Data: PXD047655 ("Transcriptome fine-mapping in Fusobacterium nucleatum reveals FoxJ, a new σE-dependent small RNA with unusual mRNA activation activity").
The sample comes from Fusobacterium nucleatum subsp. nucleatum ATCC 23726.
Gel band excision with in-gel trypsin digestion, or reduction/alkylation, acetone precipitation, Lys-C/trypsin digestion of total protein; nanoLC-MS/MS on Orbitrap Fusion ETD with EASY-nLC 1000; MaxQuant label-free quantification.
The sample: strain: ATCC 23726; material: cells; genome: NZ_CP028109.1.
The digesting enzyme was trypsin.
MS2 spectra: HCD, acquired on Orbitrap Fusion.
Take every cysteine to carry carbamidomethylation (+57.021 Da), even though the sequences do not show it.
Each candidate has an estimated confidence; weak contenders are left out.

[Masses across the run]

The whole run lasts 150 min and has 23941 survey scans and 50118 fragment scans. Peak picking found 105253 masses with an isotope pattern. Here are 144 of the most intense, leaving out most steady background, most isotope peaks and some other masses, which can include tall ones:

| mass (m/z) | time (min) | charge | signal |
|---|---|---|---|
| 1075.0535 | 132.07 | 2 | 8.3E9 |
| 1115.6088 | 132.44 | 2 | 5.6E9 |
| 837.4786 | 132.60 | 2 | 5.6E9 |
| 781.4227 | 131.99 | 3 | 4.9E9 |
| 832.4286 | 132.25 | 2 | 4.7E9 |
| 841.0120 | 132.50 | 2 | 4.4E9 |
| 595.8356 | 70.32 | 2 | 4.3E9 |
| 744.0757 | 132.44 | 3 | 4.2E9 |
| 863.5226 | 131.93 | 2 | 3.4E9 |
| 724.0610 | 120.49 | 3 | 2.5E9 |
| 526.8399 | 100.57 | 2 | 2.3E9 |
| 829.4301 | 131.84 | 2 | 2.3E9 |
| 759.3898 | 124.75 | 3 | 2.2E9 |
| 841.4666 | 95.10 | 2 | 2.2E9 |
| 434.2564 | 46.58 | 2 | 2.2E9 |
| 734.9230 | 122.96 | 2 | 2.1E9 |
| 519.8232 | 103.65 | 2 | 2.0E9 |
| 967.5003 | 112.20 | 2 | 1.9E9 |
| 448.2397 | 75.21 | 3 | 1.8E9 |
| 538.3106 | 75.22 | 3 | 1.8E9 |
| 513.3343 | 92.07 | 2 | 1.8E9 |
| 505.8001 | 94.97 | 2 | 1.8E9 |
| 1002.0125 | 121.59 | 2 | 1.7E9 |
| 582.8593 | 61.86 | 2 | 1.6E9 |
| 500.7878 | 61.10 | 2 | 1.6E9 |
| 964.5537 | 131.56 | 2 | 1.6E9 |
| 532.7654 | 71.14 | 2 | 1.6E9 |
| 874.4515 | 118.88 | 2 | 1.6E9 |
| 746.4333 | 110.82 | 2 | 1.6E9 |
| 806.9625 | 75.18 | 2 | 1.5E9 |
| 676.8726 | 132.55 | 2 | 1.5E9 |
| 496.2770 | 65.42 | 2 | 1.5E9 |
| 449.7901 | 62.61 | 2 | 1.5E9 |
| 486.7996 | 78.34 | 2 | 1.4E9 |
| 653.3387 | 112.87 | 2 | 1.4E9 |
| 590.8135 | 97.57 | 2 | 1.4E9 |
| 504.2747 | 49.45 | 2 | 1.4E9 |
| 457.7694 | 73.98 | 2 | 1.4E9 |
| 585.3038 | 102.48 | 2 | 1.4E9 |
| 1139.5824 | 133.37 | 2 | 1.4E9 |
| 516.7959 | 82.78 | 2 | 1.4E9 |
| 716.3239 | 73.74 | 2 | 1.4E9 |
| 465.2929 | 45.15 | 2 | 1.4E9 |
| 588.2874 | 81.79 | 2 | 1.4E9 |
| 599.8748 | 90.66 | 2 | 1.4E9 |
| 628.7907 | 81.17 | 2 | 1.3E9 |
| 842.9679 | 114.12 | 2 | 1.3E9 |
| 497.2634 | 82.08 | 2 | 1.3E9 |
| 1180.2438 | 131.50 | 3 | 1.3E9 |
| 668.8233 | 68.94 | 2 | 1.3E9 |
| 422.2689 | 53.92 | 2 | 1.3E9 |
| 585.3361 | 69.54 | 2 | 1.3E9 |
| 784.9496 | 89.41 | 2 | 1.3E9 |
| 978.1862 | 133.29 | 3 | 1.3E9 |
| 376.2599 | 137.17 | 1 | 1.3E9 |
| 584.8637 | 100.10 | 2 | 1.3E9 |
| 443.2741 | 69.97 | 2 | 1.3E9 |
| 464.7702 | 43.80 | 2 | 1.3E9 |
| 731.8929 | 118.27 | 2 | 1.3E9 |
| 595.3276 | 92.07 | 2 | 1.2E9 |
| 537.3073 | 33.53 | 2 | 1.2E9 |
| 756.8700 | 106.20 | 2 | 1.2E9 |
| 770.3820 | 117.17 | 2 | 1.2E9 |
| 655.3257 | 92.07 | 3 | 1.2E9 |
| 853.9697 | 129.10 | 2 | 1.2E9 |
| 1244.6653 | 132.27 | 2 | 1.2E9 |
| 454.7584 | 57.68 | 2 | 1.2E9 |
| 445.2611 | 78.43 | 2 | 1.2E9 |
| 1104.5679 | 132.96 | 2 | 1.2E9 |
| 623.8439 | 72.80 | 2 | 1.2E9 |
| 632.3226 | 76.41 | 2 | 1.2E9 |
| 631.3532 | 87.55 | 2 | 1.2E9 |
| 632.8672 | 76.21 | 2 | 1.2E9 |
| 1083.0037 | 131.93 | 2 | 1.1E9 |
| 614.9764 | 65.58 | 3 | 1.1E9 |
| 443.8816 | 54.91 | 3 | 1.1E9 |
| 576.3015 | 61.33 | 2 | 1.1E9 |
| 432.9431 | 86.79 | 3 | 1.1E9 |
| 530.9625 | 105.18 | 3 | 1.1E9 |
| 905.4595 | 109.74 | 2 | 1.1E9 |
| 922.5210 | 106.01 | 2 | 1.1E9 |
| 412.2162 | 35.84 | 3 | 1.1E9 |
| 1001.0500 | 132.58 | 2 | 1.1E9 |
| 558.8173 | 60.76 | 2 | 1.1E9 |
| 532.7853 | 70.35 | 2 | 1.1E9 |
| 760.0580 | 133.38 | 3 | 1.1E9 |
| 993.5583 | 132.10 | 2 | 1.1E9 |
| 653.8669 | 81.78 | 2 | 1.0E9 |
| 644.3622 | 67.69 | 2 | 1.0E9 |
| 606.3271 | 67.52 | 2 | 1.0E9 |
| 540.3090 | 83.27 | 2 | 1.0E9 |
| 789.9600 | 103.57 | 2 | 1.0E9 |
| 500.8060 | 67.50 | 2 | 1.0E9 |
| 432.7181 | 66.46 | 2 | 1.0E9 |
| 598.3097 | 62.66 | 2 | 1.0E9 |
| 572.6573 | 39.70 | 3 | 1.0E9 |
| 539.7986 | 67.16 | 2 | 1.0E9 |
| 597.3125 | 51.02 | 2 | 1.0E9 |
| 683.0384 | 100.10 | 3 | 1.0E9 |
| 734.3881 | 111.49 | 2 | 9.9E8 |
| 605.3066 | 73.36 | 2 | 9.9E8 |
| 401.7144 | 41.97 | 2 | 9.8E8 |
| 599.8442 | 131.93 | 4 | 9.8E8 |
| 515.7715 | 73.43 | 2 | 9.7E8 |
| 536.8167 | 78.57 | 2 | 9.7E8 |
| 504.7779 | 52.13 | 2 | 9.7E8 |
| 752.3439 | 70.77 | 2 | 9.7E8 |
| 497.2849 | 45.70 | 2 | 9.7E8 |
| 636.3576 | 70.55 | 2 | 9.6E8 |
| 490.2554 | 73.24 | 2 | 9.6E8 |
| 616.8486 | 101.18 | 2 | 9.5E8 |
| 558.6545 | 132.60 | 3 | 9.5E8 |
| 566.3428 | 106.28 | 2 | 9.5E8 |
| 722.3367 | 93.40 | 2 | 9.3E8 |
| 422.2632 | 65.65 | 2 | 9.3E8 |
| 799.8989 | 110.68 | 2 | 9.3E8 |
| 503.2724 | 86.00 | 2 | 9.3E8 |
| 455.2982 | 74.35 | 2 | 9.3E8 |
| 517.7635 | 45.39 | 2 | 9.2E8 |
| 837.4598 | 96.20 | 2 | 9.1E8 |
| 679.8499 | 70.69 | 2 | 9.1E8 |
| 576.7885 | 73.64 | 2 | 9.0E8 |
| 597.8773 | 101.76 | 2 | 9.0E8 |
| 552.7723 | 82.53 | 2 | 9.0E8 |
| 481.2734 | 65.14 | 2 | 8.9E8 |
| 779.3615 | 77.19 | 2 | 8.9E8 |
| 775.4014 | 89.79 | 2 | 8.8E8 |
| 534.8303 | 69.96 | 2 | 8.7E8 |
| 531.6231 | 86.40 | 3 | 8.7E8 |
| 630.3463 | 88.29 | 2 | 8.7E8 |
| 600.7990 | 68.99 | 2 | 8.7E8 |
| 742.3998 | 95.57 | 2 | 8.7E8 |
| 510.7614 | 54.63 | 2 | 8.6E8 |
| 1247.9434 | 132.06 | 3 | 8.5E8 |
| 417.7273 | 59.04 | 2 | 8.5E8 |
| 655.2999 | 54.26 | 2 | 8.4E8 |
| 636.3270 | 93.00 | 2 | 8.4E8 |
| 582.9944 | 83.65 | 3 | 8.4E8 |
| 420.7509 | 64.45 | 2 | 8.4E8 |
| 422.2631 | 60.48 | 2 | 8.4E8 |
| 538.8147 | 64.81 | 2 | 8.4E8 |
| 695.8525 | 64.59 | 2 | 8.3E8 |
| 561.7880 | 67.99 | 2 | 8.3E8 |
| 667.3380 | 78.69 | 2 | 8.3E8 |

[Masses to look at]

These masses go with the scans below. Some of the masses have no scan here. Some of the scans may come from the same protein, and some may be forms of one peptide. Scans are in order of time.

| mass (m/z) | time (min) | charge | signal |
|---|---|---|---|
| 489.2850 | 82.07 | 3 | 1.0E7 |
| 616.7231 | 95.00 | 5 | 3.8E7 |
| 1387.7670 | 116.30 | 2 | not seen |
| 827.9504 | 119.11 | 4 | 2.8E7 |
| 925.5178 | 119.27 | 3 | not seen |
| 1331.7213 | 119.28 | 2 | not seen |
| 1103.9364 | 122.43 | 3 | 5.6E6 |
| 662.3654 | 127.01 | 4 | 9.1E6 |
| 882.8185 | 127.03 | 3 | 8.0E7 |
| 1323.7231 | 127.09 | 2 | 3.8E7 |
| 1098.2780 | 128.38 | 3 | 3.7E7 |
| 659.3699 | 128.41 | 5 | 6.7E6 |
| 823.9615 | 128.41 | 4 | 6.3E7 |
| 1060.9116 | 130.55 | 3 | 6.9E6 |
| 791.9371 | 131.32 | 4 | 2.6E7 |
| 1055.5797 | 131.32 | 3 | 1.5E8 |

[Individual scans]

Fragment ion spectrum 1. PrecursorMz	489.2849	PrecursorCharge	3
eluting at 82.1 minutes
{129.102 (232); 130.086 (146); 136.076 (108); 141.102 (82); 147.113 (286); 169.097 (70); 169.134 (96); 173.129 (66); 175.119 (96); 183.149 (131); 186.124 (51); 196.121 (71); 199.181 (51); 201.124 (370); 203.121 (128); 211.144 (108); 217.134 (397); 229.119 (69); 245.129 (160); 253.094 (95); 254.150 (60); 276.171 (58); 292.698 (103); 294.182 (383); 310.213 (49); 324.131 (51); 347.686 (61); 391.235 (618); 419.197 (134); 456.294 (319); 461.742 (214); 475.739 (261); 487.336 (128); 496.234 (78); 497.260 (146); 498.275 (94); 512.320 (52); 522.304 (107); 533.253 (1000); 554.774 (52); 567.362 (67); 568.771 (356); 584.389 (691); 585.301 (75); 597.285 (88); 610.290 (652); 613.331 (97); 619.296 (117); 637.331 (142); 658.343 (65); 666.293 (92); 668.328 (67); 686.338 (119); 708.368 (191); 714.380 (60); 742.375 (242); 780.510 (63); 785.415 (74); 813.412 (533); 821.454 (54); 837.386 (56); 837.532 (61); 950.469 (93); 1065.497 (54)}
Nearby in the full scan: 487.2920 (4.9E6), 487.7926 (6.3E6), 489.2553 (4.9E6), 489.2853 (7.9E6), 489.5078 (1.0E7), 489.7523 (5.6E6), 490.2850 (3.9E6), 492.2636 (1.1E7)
Fragment matches: y1 (147.113), y4 (487.336), y5 (584.389), y5^2 (292.698), y7 (780.510), y8 (837.532), b2 (211.144), b3 (310.213), b5 (498.275), b7 (686.338), y1-H2O (129.102), y1-NH3 (130.086), y5-NH3 (567.362), b7-H2O (668.328), a2 (183.149), a7 (658.343)
Shortlist:
1. PLVMGMGPVPAIRK (99%)

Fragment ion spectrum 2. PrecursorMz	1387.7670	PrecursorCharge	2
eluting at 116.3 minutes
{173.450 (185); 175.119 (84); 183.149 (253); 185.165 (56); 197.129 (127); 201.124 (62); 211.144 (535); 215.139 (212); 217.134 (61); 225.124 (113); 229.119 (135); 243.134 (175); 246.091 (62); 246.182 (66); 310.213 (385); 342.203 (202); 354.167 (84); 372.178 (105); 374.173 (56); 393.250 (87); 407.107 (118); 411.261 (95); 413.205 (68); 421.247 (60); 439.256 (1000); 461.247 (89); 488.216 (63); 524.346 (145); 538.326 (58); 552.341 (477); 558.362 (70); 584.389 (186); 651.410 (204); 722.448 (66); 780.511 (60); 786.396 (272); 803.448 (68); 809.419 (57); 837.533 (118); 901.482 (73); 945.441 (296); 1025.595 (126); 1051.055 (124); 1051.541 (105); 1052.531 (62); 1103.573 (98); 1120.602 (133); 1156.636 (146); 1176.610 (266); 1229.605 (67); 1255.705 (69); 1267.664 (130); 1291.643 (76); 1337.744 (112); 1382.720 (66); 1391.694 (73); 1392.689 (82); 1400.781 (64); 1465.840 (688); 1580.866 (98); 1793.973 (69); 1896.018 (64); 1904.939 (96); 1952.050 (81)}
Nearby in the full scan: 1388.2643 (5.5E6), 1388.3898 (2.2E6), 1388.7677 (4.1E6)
Relative to scan 1, this peptide measures about 1308.69 Da heavier. The peaks in common include that scan's b2, b3, y5, y7 and y8.
Fragment matches: y5 (584.389), y7 (780.511), y8 (837.533), y10 (1025.595), y11 (1156.636), y12 (1255.705), y14 (1465.840), y15 (1580.866), y18 (1793.973), y20 (1952.050), b2 (211.144), b3 (310.213), b4 (439.256), b5 (552.341), b6 (651.410), b7 (722.448), b4-H2O (421.247), a2 (183.149), a4 (411.261), a5 (524.346), int. PV (197.129), int. VE-CO (201.124), int. EI-CO (215.139), int. EI-H2O (225.124), int. VE (229.119), int. EI (243.134), int. GMG (246.091), int. LVE (342.203)
Shortlist:
1. PLVEIVATGTGGVDPLVMGMGPVPAIRK (99%)

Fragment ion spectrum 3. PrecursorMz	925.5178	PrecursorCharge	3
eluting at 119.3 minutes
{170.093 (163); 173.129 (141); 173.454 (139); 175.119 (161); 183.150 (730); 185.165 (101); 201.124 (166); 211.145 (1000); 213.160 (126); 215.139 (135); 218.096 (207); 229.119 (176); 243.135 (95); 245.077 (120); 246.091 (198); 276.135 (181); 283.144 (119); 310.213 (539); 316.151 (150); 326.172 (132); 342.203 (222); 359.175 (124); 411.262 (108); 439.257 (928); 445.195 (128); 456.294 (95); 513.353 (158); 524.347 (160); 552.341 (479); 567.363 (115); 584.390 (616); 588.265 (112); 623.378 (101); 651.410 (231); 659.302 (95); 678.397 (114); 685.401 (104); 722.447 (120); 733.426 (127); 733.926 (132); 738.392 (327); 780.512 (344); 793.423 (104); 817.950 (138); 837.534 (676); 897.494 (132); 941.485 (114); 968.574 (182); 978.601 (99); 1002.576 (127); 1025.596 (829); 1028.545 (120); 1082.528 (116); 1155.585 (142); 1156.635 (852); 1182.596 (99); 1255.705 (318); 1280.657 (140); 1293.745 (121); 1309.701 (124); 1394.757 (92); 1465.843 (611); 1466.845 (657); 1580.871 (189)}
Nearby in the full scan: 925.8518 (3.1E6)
The same neutral mass as scan 2, in a different charge state, but 3 min later. The peaks in common include scan 2's y5, y7, y8, y10, y11, y12, y14 and y15.
Fragment matches: y5 (584.390), y7 (780.512), y8 (837.534), y9 (968.574), y10 (1025.596), y11 (1156.635), y12 (1255.705), y14 (1465.843), y14^2 (733.426), y15 (1580.871), y18^2 (897.494), b2 (211.145), b3 (310.213), b4 (439.257), b5 (552.341), b6 (651.410), b7 (722.447), b14 (1309.701), y5-NH3 (567.363), a2 (183.150), a4 (411.262), a5 (524.347), int. LV-CO (185.165), int. VE-CO (201.124), int. LV (213.160), int. EI-CO (215.139), int. VE (229.119), int. EI (243.135), int. GMG (246.091), int. DPL (326.172), int. LVE (342.203), y14^2 13C (733.926), y14 13C (1466.845)
Shortlist:
1. PLVEIVATGTGGVDPLVMGMGPVPAIRK (99%)

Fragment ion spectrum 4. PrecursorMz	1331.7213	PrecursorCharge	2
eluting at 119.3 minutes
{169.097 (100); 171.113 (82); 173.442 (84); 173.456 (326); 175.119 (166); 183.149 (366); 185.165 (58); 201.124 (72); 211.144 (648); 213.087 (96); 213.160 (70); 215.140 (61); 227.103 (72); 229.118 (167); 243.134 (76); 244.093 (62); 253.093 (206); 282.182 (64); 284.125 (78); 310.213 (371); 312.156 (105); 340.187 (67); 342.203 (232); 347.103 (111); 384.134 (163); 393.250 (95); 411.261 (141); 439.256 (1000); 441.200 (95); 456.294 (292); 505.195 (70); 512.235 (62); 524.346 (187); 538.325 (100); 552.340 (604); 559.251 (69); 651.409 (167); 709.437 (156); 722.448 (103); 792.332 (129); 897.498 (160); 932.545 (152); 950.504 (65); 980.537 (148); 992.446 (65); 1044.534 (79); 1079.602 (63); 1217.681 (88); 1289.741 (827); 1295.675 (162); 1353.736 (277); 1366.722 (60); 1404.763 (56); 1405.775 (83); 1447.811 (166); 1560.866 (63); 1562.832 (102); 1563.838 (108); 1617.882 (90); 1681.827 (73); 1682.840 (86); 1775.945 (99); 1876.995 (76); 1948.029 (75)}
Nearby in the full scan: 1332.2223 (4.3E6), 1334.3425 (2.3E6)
Relative to scan 2, this peptide measures about 112.09 Da lighter. Recurring here: that scan's b2, b3, b4, b5, b6 and b7. Moved by the same mass: scan 2's y11 to 1044.534 (y10 here), y14 to 1353.736 (y13 here).
Fragment matches: y1 (175.119), y4 (456.294), y7 (709.437), y9 (897.498), y10 (1044.534), y13 (1353.736), b2 (211.144), b3 (310.213), b4 (439.256), b5 (552.340), b6 (651.409), b7 (722.448), y10-CH4SO (980.537), y11-CH4SO (1079.602), y13-CH4SO (1289.741), y14-CH4SO (1404.763), y16-CH4SO (1560.866), y17-CH4SO (1617.882), y19-CH4SO (1775.945), y20-CH4SO (1876.995), y21-CH4SO (1948.029), a2 (183.149), a4 (411.261), a5 (524.346), int. PA (169.097), int. VA (171.113), int. LV-CO (185.165), int. VE-CO (201.124), int. DP (213.087), int. LV (213.160), int. EI-CO (215.140), int. VE (229.118), int. EI (243.134), int. PAI (282.182), int. VDP (312.156), int. LVE (342.203), y14-CH4SO 13C (1405.775)
Shortlist:
1. PLVEIVATGTGGVDPLVM(+15.99)GMGPVPAIR (90%)

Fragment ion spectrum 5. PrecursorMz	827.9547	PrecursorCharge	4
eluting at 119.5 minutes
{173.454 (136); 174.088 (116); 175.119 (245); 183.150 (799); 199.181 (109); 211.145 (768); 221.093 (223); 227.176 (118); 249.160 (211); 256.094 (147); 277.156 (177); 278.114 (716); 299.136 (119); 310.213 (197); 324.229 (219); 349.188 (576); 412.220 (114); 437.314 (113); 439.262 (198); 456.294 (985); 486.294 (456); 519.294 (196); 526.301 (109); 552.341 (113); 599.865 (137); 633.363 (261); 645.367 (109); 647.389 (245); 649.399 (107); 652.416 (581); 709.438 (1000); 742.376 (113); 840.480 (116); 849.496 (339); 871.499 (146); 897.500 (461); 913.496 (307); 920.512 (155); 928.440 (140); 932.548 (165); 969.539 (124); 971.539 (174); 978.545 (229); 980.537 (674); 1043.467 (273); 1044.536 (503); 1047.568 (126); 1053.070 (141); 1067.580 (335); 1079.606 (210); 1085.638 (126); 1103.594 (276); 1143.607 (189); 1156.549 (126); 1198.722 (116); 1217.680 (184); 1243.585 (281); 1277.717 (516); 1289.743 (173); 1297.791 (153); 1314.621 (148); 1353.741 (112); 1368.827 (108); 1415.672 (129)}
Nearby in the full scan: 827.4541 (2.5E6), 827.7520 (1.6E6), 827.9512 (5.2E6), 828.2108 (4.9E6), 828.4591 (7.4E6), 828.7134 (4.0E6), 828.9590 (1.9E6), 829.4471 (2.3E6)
Relative to scan 4, the neutral mass is about 646.36 Da heavier. Recurring here: that scan's y1, y4, y7, y9, y10 and y13. Moved by the same mass: scan 4's b4 to 1085.638 (b9 here), b5 to 1198.722 (b10 here), b6 to 1297.791 (b11 here), b7 to 1368.827 (b12 here).
Fragment matches: y1 (175.119), y4 (456.294), y6 (652.416), y7 (709.438), y8 (840.480), y9 (897.500), y10 (1044.536), y11 (1143.607), y13 (1353.741), b4 (519.294), b5 (647.389), b9 (1085.638), b10 (1198.722), b10^2 (599.865), b11 (1297.791), b11^2 (649.399), b12 (1368.827), b17^2 (871.499), b19^2 (978.545), y10-CH4SO (980.537), y11-CH4SO (1079.606), y13-CH4SO (1289.743), y23-H2O^2 (1103.594), b19-H2O^2 (969.539), int. PLV (310.213), int. PLVEI (552.341)
Shortlist:
1. KYNLKPLVEIVATGTGGVDPLVM(+15.99)GMGPVPAIR (85%)
Probably co-isolated: YGGVPIFSTVFPIEK, 2+, precursor 827.45. Ions: b2 (221.093), b3 (278.114), y4 (486.294), y5 (633.363), y8 (920.512), y9 (1067.580), y11 (1277.717)

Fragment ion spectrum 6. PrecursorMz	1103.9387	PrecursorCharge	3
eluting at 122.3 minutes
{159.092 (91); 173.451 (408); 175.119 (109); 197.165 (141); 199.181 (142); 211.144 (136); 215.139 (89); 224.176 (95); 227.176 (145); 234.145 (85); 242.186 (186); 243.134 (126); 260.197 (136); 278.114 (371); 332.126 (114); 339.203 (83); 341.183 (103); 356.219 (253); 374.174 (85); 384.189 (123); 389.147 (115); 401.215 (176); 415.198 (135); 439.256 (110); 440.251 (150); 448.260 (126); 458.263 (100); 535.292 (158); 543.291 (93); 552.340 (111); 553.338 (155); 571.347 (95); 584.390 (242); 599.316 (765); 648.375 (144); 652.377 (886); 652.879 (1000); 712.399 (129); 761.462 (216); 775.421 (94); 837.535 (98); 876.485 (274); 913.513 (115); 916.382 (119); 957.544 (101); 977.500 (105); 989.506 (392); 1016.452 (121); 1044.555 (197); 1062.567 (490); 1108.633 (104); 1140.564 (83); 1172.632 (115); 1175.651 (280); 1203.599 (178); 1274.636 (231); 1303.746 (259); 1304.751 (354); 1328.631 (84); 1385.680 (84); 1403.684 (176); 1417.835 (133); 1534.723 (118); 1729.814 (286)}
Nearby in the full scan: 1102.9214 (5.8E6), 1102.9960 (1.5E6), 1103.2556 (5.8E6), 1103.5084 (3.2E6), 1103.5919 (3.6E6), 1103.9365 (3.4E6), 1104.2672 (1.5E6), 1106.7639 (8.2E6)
Fragment matches: y5 (584.390), y8 (837.535), y11 (1172.632), b2 (278.114), b8 (957.544), y11-CH4SO (1108.633), y14-CH4SO (1417.835), b3-NH3 (374.174), b5-NH3 (599.316), b6-NH3 (712.399), b6-H2O^2 (356.219)
Shortlist:
1. YNLKPLVEIVATGTGGVDPLVM(+15.99)GMGPVPAIRK picked at isotope +1 (35%)
2. YNLKPLVEIVATGTGGVDPLVMGM(+15.99)GPVPAIRK picked at isotope +1 (25%)
These differ only in where the modification sits.

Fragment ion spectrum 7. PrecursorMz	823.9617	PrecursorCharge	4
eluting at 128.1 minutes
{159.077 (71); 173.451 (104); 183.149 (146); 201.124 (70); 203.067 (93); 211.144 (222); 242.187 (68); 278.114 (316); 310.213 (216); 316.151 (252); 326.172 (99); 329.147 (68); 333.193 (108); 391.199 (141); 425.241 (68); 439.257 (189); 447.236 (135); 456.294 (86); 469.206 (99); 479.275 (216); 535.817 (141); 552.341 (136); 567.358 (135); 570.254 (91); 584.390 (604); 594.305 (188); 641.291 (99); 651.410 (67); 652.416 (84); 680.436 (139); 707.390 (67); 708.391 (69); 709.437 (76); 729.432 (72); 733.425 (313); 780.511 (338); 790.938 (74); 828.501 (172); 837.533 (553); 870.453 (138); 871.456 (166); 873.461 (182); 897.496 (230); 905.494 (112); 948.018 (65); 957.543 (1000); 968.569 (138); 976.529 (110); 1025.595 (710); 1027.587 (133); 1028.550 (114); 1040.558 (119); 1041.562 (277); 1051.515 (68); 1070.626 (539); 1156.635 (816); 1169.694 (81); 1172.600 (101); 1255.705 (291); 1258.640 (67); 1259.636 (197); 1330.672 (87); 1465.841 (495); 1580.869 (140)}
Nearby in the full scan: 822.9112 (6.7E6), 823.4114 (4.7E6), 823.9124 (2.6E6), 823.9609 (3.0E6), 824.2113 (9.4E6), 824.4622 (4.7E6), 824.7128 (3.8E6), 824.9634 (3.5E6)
Compared with scan 3, this peptide measures about 518.29 Da heavier. Shared peaks include scan 3's y9, y10, y11, y12, y14, y14^2, y15 and y18^2. Moved by the same mass: that scan's b2 to 729.432 (b6 here), b3 to 828.501 (b7 here), b4 to 957.543 (b8 here), b5 to 1070.626 (b9 here), b6 to 1169.694 (b10 here).
Fragment matches: y5 (584.390), y7 (780.511), y8 (837.533), y9 (968.569), y10 (1025.595), y11 (1156.635), y12 (1255.705), y14 (1465.841), y14^2 (733.425), y15 (1580.869), y15^2 (790.938), y18^2 (897.496), y19^2 (948.018), y20^2 (976.529), b2 (278.114), b3 (391.199), b6 (729.432), b7 (828.501), b8 (957.543), b8^2 (479.275), b9 (1070.626), b9^2 (535.817), b10 (1169.694), y5-NH3 (567.358), b18-H2O^2 (905.494), int. TG (159.077), int. PL-CO (183.149), int. PL (211.144), int. LK (242.187), int. PLV (310.213), int. DPL (326.172), int. GGVD (329.147), int. VDPL (425.241), int. PLVE (439.257), int. PLVEI (552.341), int. PLVEIV (651.410)
Shortlist:
1. YNLKPLVEIVATGTGGVDPLVMGMGPVPAIRK (99%)
Probably co-isolated: SDLASMGIYIFNWK, 2+, precursor 822.91. Ions: b2 (203.067), b3 (316.151), y2 (333.193), y3 (447.236), y4 (594.305), y5 (707.390), y6 (870.453), y8 (1040.558), b10 (1051.515), y10 (1258.640)

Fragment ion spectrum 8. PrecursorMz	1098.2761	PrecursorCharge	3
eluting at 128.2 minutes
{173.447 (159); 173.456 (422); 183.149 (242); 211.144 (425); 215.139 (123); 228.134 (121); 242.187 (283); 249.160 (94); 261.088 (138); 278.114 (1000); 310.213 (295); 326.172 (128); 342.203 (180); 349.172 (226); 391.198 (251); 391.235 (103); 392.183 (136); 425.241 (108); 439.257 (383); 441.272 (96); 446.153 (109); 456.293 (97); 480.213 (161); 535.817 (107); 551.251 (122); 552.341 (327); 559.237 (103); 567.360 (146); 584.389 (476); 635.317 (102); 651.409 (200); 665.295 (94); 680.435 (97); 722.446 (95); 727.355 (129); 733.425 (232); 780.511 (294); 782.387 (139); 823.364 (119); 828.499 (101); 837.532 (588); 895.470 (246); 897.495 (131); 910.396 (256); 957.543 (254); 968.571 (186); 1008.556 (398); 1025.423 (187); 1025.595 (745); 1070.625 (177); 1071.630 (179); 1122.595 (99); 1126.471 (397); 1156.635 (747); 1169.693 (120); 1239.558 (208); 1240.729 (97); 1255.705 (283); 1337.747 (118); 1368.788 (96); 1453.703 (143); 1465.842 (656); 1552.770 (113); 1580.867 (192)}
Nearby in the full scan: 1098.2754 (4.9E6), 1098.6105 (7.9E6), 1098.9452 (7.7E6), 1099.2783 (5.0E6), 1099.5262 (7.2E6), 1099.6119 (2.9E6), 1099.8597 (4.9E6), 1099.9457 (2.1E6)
Same neutral mass as scan 7, at another charge and at about the same time. Shared peaks include that scan's y9, y10, y11, y12, y14, y14^2, y15 and y18^2.
Fragment matches: y5 (584.389), y7 (780.511), y8 (837.532), y9 (968.571), y10 (1025.595), y11 (1156.635), y12 (1255.705), y13 (1368.788), y14 (1465.842), y14^2 (733.425), y15 (1580.867), y18^2 (897.495), b2 (278.114), b3 (391.198), b7 (828.499), b8 (957.543), b9 (1070.625), b9^2 (535.817), b10 (1169.693), b11 (1240.729), y5-NH3 (567.360), b2-NH3 (261.088), int. PL-CO (183.149), int. PL (211.144), int. NL (228.134), int. LK (242.187), int. PLV (310.213), int. DPL (326.172), int. LVE (342.203), int. VDPL (425.241), int. PLVE (439.257), int. VEIV (441.272), int. PLVEI (552.341), int. PLVEIV (651.409), b9 13C (1071.630)
Shortlist:
1. YNLKPLVEIVATGTGGVDPLVMGMGPVPAIRK (99%)

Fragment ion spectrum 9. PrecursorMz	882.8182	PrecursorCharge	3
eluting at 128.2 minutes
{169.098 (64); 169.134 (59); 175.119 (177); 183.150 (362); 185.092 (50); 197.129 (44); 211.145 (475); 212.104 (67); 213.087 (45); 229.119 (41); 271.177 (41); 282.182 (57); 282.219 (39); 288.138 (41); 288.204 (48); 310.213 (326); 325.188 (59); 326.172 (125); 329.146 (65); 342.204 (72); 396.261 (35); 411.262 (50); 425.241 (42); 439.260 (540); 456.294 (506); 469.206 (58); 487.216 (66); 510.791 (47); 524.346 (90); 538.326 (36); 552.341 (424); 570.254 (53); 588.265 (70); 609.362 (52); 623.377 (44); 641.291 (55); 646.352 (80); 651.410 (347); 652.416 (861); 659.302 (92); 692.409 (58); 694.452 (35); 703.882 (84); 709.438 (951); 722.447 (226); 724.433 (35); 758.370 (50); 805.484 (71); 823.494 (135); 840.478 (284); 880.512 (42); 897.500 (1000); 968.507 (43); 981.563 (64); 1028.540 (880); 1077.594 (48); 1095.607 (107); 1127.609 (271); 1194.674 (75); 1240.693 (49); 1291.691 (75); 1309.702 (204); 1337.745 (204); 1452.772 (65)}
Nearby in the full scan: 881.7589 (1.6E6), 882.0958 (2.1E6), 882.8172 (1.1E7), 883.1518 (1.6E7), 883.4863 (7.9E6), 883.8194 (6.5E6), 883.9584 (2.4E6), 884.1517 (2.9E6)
Relative to scan 4, the neutral mass is about 16.00 Da lighter. Recurring here: that scan's b4, b5, b6, b7, y1, y4, y7 and y9. Moved by the same mass: scan 4's y10 to 1028.540, y13 to 1337.745.
Fragment matches: y1 (175.119), y2 (288.204), y4 (456.294), y6 (652.416), y7 (709.438), y8 (840.478), y9 (897.500), y10 (1028.540), y11 (1127.609), y12 (1240.693), y13 (1337.745), y14 (1452.772), b2 (211.145), b3 (310.213), b4 (439.260), b5 (552.341), b6 (651.410), b7 (722.447), b8 (823.494), b9 (880.512), b10 (981.563), b12 (1095.607), b13 (1194.674), b14 (1309.702), y2-NH3 (271.177), y7-NH3 (692.409), b8-H2O (805.484), b12-H2O (1077.594), b14-H2O (1291.691), a2 (183.150), a3 (282.219), a4 (411.262), a5 (524.346), a7 (694.452), int. PA (169.098), int. PV-CO (169.134), int. DP-CO (185.092), int. PV (197.129), int. DP (213.087), int. VE (229.119), int. PAI (282.182), int. VMG (288.138), int. DPL (326.172), int. GGVD (329.146), int. LVE (342.204), int. VDPL (425.241)
Shortlist:
1. PLVEIVATGTGGVDPLVMGMGPVPAIR (99%)

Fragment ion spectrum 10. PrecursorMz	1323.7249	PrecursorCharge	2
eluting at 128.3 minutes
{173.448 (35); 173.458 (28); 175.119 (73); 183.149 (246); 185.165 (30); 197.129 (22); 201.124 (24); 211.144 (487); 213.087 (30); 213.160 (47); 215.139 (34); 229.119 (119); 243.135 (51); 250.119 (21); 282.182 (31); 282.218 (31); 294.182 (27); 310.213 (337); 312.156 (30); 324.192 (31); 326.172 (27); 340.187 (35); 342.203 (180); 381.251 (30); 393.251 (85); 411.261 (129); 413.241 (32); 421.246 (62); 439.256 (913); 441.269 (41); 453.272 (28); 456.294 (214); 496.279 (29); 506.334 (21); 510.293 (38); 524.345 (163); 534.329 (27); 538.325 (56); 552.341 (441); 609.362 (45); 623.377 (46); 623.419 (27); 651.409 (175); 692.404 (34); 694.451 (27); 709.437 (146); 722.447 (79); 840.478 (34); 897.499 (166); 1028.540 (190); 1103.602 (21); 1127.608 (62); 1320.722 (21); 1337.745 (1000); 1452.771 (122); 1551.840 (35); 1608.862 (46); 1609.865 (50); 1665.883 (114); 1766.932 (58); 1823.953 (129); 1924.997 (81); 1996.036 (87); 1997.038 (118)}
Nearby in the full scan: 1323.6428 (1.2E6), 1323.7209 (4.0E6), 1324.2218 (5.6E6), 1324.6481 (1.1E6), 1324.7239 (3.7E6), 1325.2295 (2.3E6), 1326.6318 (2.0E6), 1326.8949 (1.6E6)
The same neutral mass as scan 9, at another charge and at about the same time. Recurring here: that scan's y4, y7, y8, y9, y10, y11, y13 and y14.
Fragment matches: y1 (175.119), y4 (456.294), y7 (709.437), y8 (840.478), y9 (897.499), y10 (1028.540), y11 (1127.608), y13 (1337.745), y14 (1452.771), y15 (1551.840), y16 (1608.862), y17 (1665.883), y18 (1766.932), y19 (1823.953), y20 (1924.997), y21 (1996.036), b2 (211.144), b3 (310.213), b4 (439.256), b5 (552.341), b6 (651.409), b7 (722.447), y7-NH3 (692.404), y13-NH3 (1320.722), b4-H2O (421.246), b5-H2O (534.329), a2 (183.149), a3 (282.218), a4 (411.261), a5 (524.345), a7 (694.451), int. LV-CO (185.165), int. PV (197.129), int. VE-CO (201.124), int. DP (213.087), int. LV (213.160), int. EI-CO (215.139), int. VE (229.119), int. EI (243.135), int. PAI (282.182), int. PVP (294.182), int. VDP (312.156), int. LVE-H2O (324.192), int. DPL (326.172), int. LVE (342.203), int. VPAI (381.251), int. EIVA (413.241), int. VEIV (441.269), y16 13C (1609.865), y21 13C (1997.038)
Shortlist:
1. PLVEIVATGTGGVDPLVMGMGPVPAIR (99%)

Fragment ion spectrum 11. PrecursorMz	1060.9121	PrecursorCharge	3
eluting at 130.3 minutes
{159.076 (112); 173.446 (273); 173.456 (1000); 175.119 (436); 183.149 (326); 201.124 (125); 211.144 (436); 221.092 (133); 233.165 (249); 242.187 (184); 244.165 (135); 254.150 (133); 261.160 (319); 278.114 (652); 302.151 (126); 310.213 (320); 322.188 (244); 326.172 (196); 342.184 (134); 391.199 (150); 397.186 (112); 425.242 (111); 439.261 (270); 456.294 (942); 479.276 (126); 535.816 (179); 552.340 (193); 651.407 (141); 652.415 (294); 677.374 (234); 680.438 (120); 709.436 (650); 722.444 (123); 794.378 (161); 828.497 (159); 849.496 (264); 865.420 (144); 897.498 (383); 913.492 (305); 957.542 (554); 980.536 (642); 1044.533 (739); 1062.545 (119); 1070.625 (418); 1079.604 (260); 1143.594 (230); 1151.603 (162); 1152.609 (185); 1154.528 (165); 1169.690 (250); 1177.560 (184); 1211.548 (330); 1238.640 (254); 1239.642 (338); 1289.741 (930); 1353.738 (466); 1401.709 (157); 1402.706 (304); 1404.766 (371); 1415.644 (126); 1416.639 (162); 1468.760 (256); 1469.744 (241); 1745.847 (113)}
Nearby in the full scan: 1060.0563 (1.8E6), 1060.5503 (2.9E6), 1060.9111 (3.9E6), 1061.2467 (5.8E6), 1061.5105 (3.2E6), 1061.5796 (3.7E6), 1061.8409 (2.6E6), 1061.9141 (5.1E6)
Compared with scan 5, this peptide measures about 128.08 Da lighter. Shared peaks include scan 5's y1, y4, y6, y7, y9, y10, y11 and y13. Moved by the same mass, divided by the ion's charge: that scan's b9 to 957.542 (b8 here), b10 to 1070.625 (b9 here), b10^2 to 535.816 (b9^2 here), b11 to 1169.690 (b10 here).
Fragment matches: y1 (175.119), y4 (456.294), y6 (652.415), y7 (709.436), y9 (897.498), y10 (1044.533), y11 (1143.594), y13 (1353.738), y13^2 (677.374), y14 (1468.760), b2 (278.114), b3 (391.199), b7 (828.497), b8 (957.542), b8^2 (479.276), b9 (1070.625), b9^2 (535.816), b10 (1169.690), y10-CH4SO (980.536), y11-CH4SO (1079.604), y13-CH4SO (1289.741), y14-CH4SO (1404.766), int. TG (159.076), int. PL-CO (183.149), int. PL (211.144), int. LK (242.187), int. GPV (254.150), int. PLV (310.213), int. DPL (326.172), int. VDPL (425.242), int. PLVEI (552.340), int. PLVEIV (651.407)
Shortlist:
1. YNLKPLVEIVATGTGGVDPLVM(+15.99)GMGPVPAIR (80%)
2. YNLKPLVEIVATGTGGVDPLVMGM(+15.99)GPVPAIR (15%)
These differ only in where the modification sits.
Probably co-isolated: LFISANAYSGESGTIFSVVR, 2+, precursor 1059.55. Ions: b2 (261.160), y11 (1151.603), y12 (1238.640), y13 (1401.709), b17 (1745.847)

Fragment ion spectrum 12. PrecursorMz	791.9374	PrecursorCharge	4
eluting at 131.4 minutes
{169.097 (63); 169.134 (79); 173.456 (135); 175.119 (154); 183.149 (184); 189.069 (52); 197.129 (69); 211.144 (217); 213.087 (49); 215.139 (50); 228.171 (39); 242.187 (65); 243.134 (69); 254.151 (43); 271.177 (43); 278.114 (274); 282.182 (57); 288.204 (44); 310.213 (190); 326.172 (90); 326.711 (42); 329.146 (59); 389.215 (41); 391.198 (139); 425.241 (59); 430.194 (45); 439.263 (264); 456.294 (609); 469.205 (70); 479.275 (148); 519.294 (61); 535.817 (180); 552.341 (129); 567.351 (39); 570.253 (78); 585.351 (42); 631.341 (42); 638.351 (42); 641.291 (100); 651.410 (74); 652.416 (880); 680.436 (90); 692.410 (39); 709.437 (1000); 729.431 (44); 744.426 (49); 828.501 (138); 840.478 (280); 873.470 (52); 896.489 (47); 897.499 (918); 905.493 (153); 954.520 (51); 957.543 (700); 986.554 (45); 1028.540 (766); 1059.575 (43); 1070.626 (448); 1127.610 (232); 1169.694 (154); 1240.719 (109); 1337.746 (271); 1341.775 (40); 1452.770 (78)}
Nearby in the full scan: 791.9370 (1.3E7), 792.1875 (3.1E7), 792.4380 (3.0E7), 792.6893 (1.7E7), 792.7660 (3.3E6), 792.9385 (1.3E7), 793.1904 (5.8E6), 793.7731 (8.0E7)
Relative to scan 8, this peptide measures about 128.09 Da lighter. Recurring here: that scan's b2, b3, b7, b8, b9, b9^2 and b10. Moved by the same mass: that scan's y5 to 456.294 (y4 here), y7 to 652.416 (y6 here), y8 to 709.437 (y7 here), y9 to 840.478 (y8 here), y10 to 897.499 (y9 here).
Fragment matches: y1 (175.119), y2 (288.204), y4 (456.294), y6 (652.416), y6^2 (326.711), y7 (709.437), y8 (840.478), y9 (897.499), y10 (1028.540), y11 (1127.610), y13 (1337.746), y14 (1452.770), b2 (278.114), b3 (391.198), b4 (519.294), b6 (729.431), b7 (828.501), b8 (957.543), b8^2 (479.275), b9 (1070.626), b9^2 (535.817), b10 (1169.694), b10^2 (585.351), b12 (1341.775), y2-NH3 (271.177), y4-NH3 (439.263), y7-NH3 (692.410), b18-H2O^2 (905.493), b19-NH3^2 (954.520), int. PA (169.097), int. PV-CO (169.134), int. PL-CO (183.149), int. MG (189.069), int. PV (197.129), int. PL (211.144), int. DP (213.087), int. EI-CO (215.139), int. LK (242.187), int. EI (243.134), int. GPV (254.151), int. PAI (282.182), int. PLV (310.213), int. DPL (326.172), int. GGVD (329.146), int. VDPL (425.241), int. PLVEI (552.341), int. PLVEIV (651.410)
Shortlist:
1. YNLKPLVEIVATGTGGVDPLVMGMGPVPAIR (99%)
Probably co-isolated: LLEIKGEEFVTELELEIAGNK, 3+, precursor 792.10. Ions: y4 (389.215), y6 (631.341), y7 (744.426), y8 (873.470), y9 (986.554), b9 (1059.575)

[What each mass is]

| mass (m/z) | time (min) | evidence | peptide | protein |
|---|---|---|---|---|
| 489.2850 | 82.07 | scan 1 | PLVMGMGPVPAIRK | atoB |
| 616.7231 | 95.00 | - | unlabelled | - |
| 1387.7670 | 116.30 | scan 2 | PLVEIVATGTGGVDPLVMGMGPVPAIRK | atoB |
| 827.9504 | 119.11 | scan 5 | KYNLKPLVEIVATGTGGVDPLVM(+15.99)GMGPVPAIR | atoB |
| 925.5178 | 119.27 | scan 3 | PLVEIVATGTGGVDPLVMGMGPVPAIRK | atoB |
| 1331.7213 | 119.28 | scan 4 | PLVEIVATGTGGVDPLVM(+15.99)GMGPVPAIR | atoB |
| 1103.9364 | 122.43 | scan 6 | YNLKPLVEIVATGTGGVDPLVM(+15.99)GMGPVPAIRK picked at isotope +1 (only a guess) | atoB, if the peptide is right |
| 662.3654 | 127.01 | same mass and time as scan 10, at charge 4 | PLVEIVATGTGGVDPLVMGMGPVPAIR | atoB |
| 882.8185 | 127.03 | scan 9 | PLVEIVATGTGGVDPLVMGMGPVPAIR | atoB |
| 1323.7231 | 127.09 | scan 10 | PLVEIVATGTGGVDPLVMGMGPVPAIR | atoB |
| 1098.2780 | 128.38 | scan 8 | YNLKPLVEIVATGTGGVDPLVMGMGPVPAIRK | atoB |
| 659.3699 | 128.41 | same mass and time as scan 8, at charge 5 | YNLKPLVEIVATGTGGVDPLVMGMGPVPAIRK | atoB |
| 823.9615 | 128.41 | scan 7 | YNLKPLVEIVATGTGGVDPLVMGMGPVPAIRK | atoB |
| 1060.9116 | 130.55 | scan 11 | YNLKPLVEIVATGTGGVDPLVM(+15.99)GMGPVPAIR (site uncertain) | atoB |
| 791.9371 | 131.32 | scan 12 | YNLKPLVEIVATGTGGVDPLVMGMGPVPAIR | atoB |
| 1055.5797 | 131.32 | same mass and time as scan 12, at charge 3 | YNLKPLVEIVATGTGGVDPLVMGMGPVPAIR | atoB |

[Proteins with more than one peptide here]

- Scans 1, 2, 3, 4, 5, 7, 8, 9, 10, 11 and 12: 6 peptides of Acetyl-CoA C-acetyltransferase (atoB, D5RE94). These scans cover residues 267-299 of its 402 residues. Scan 6 may belong here too.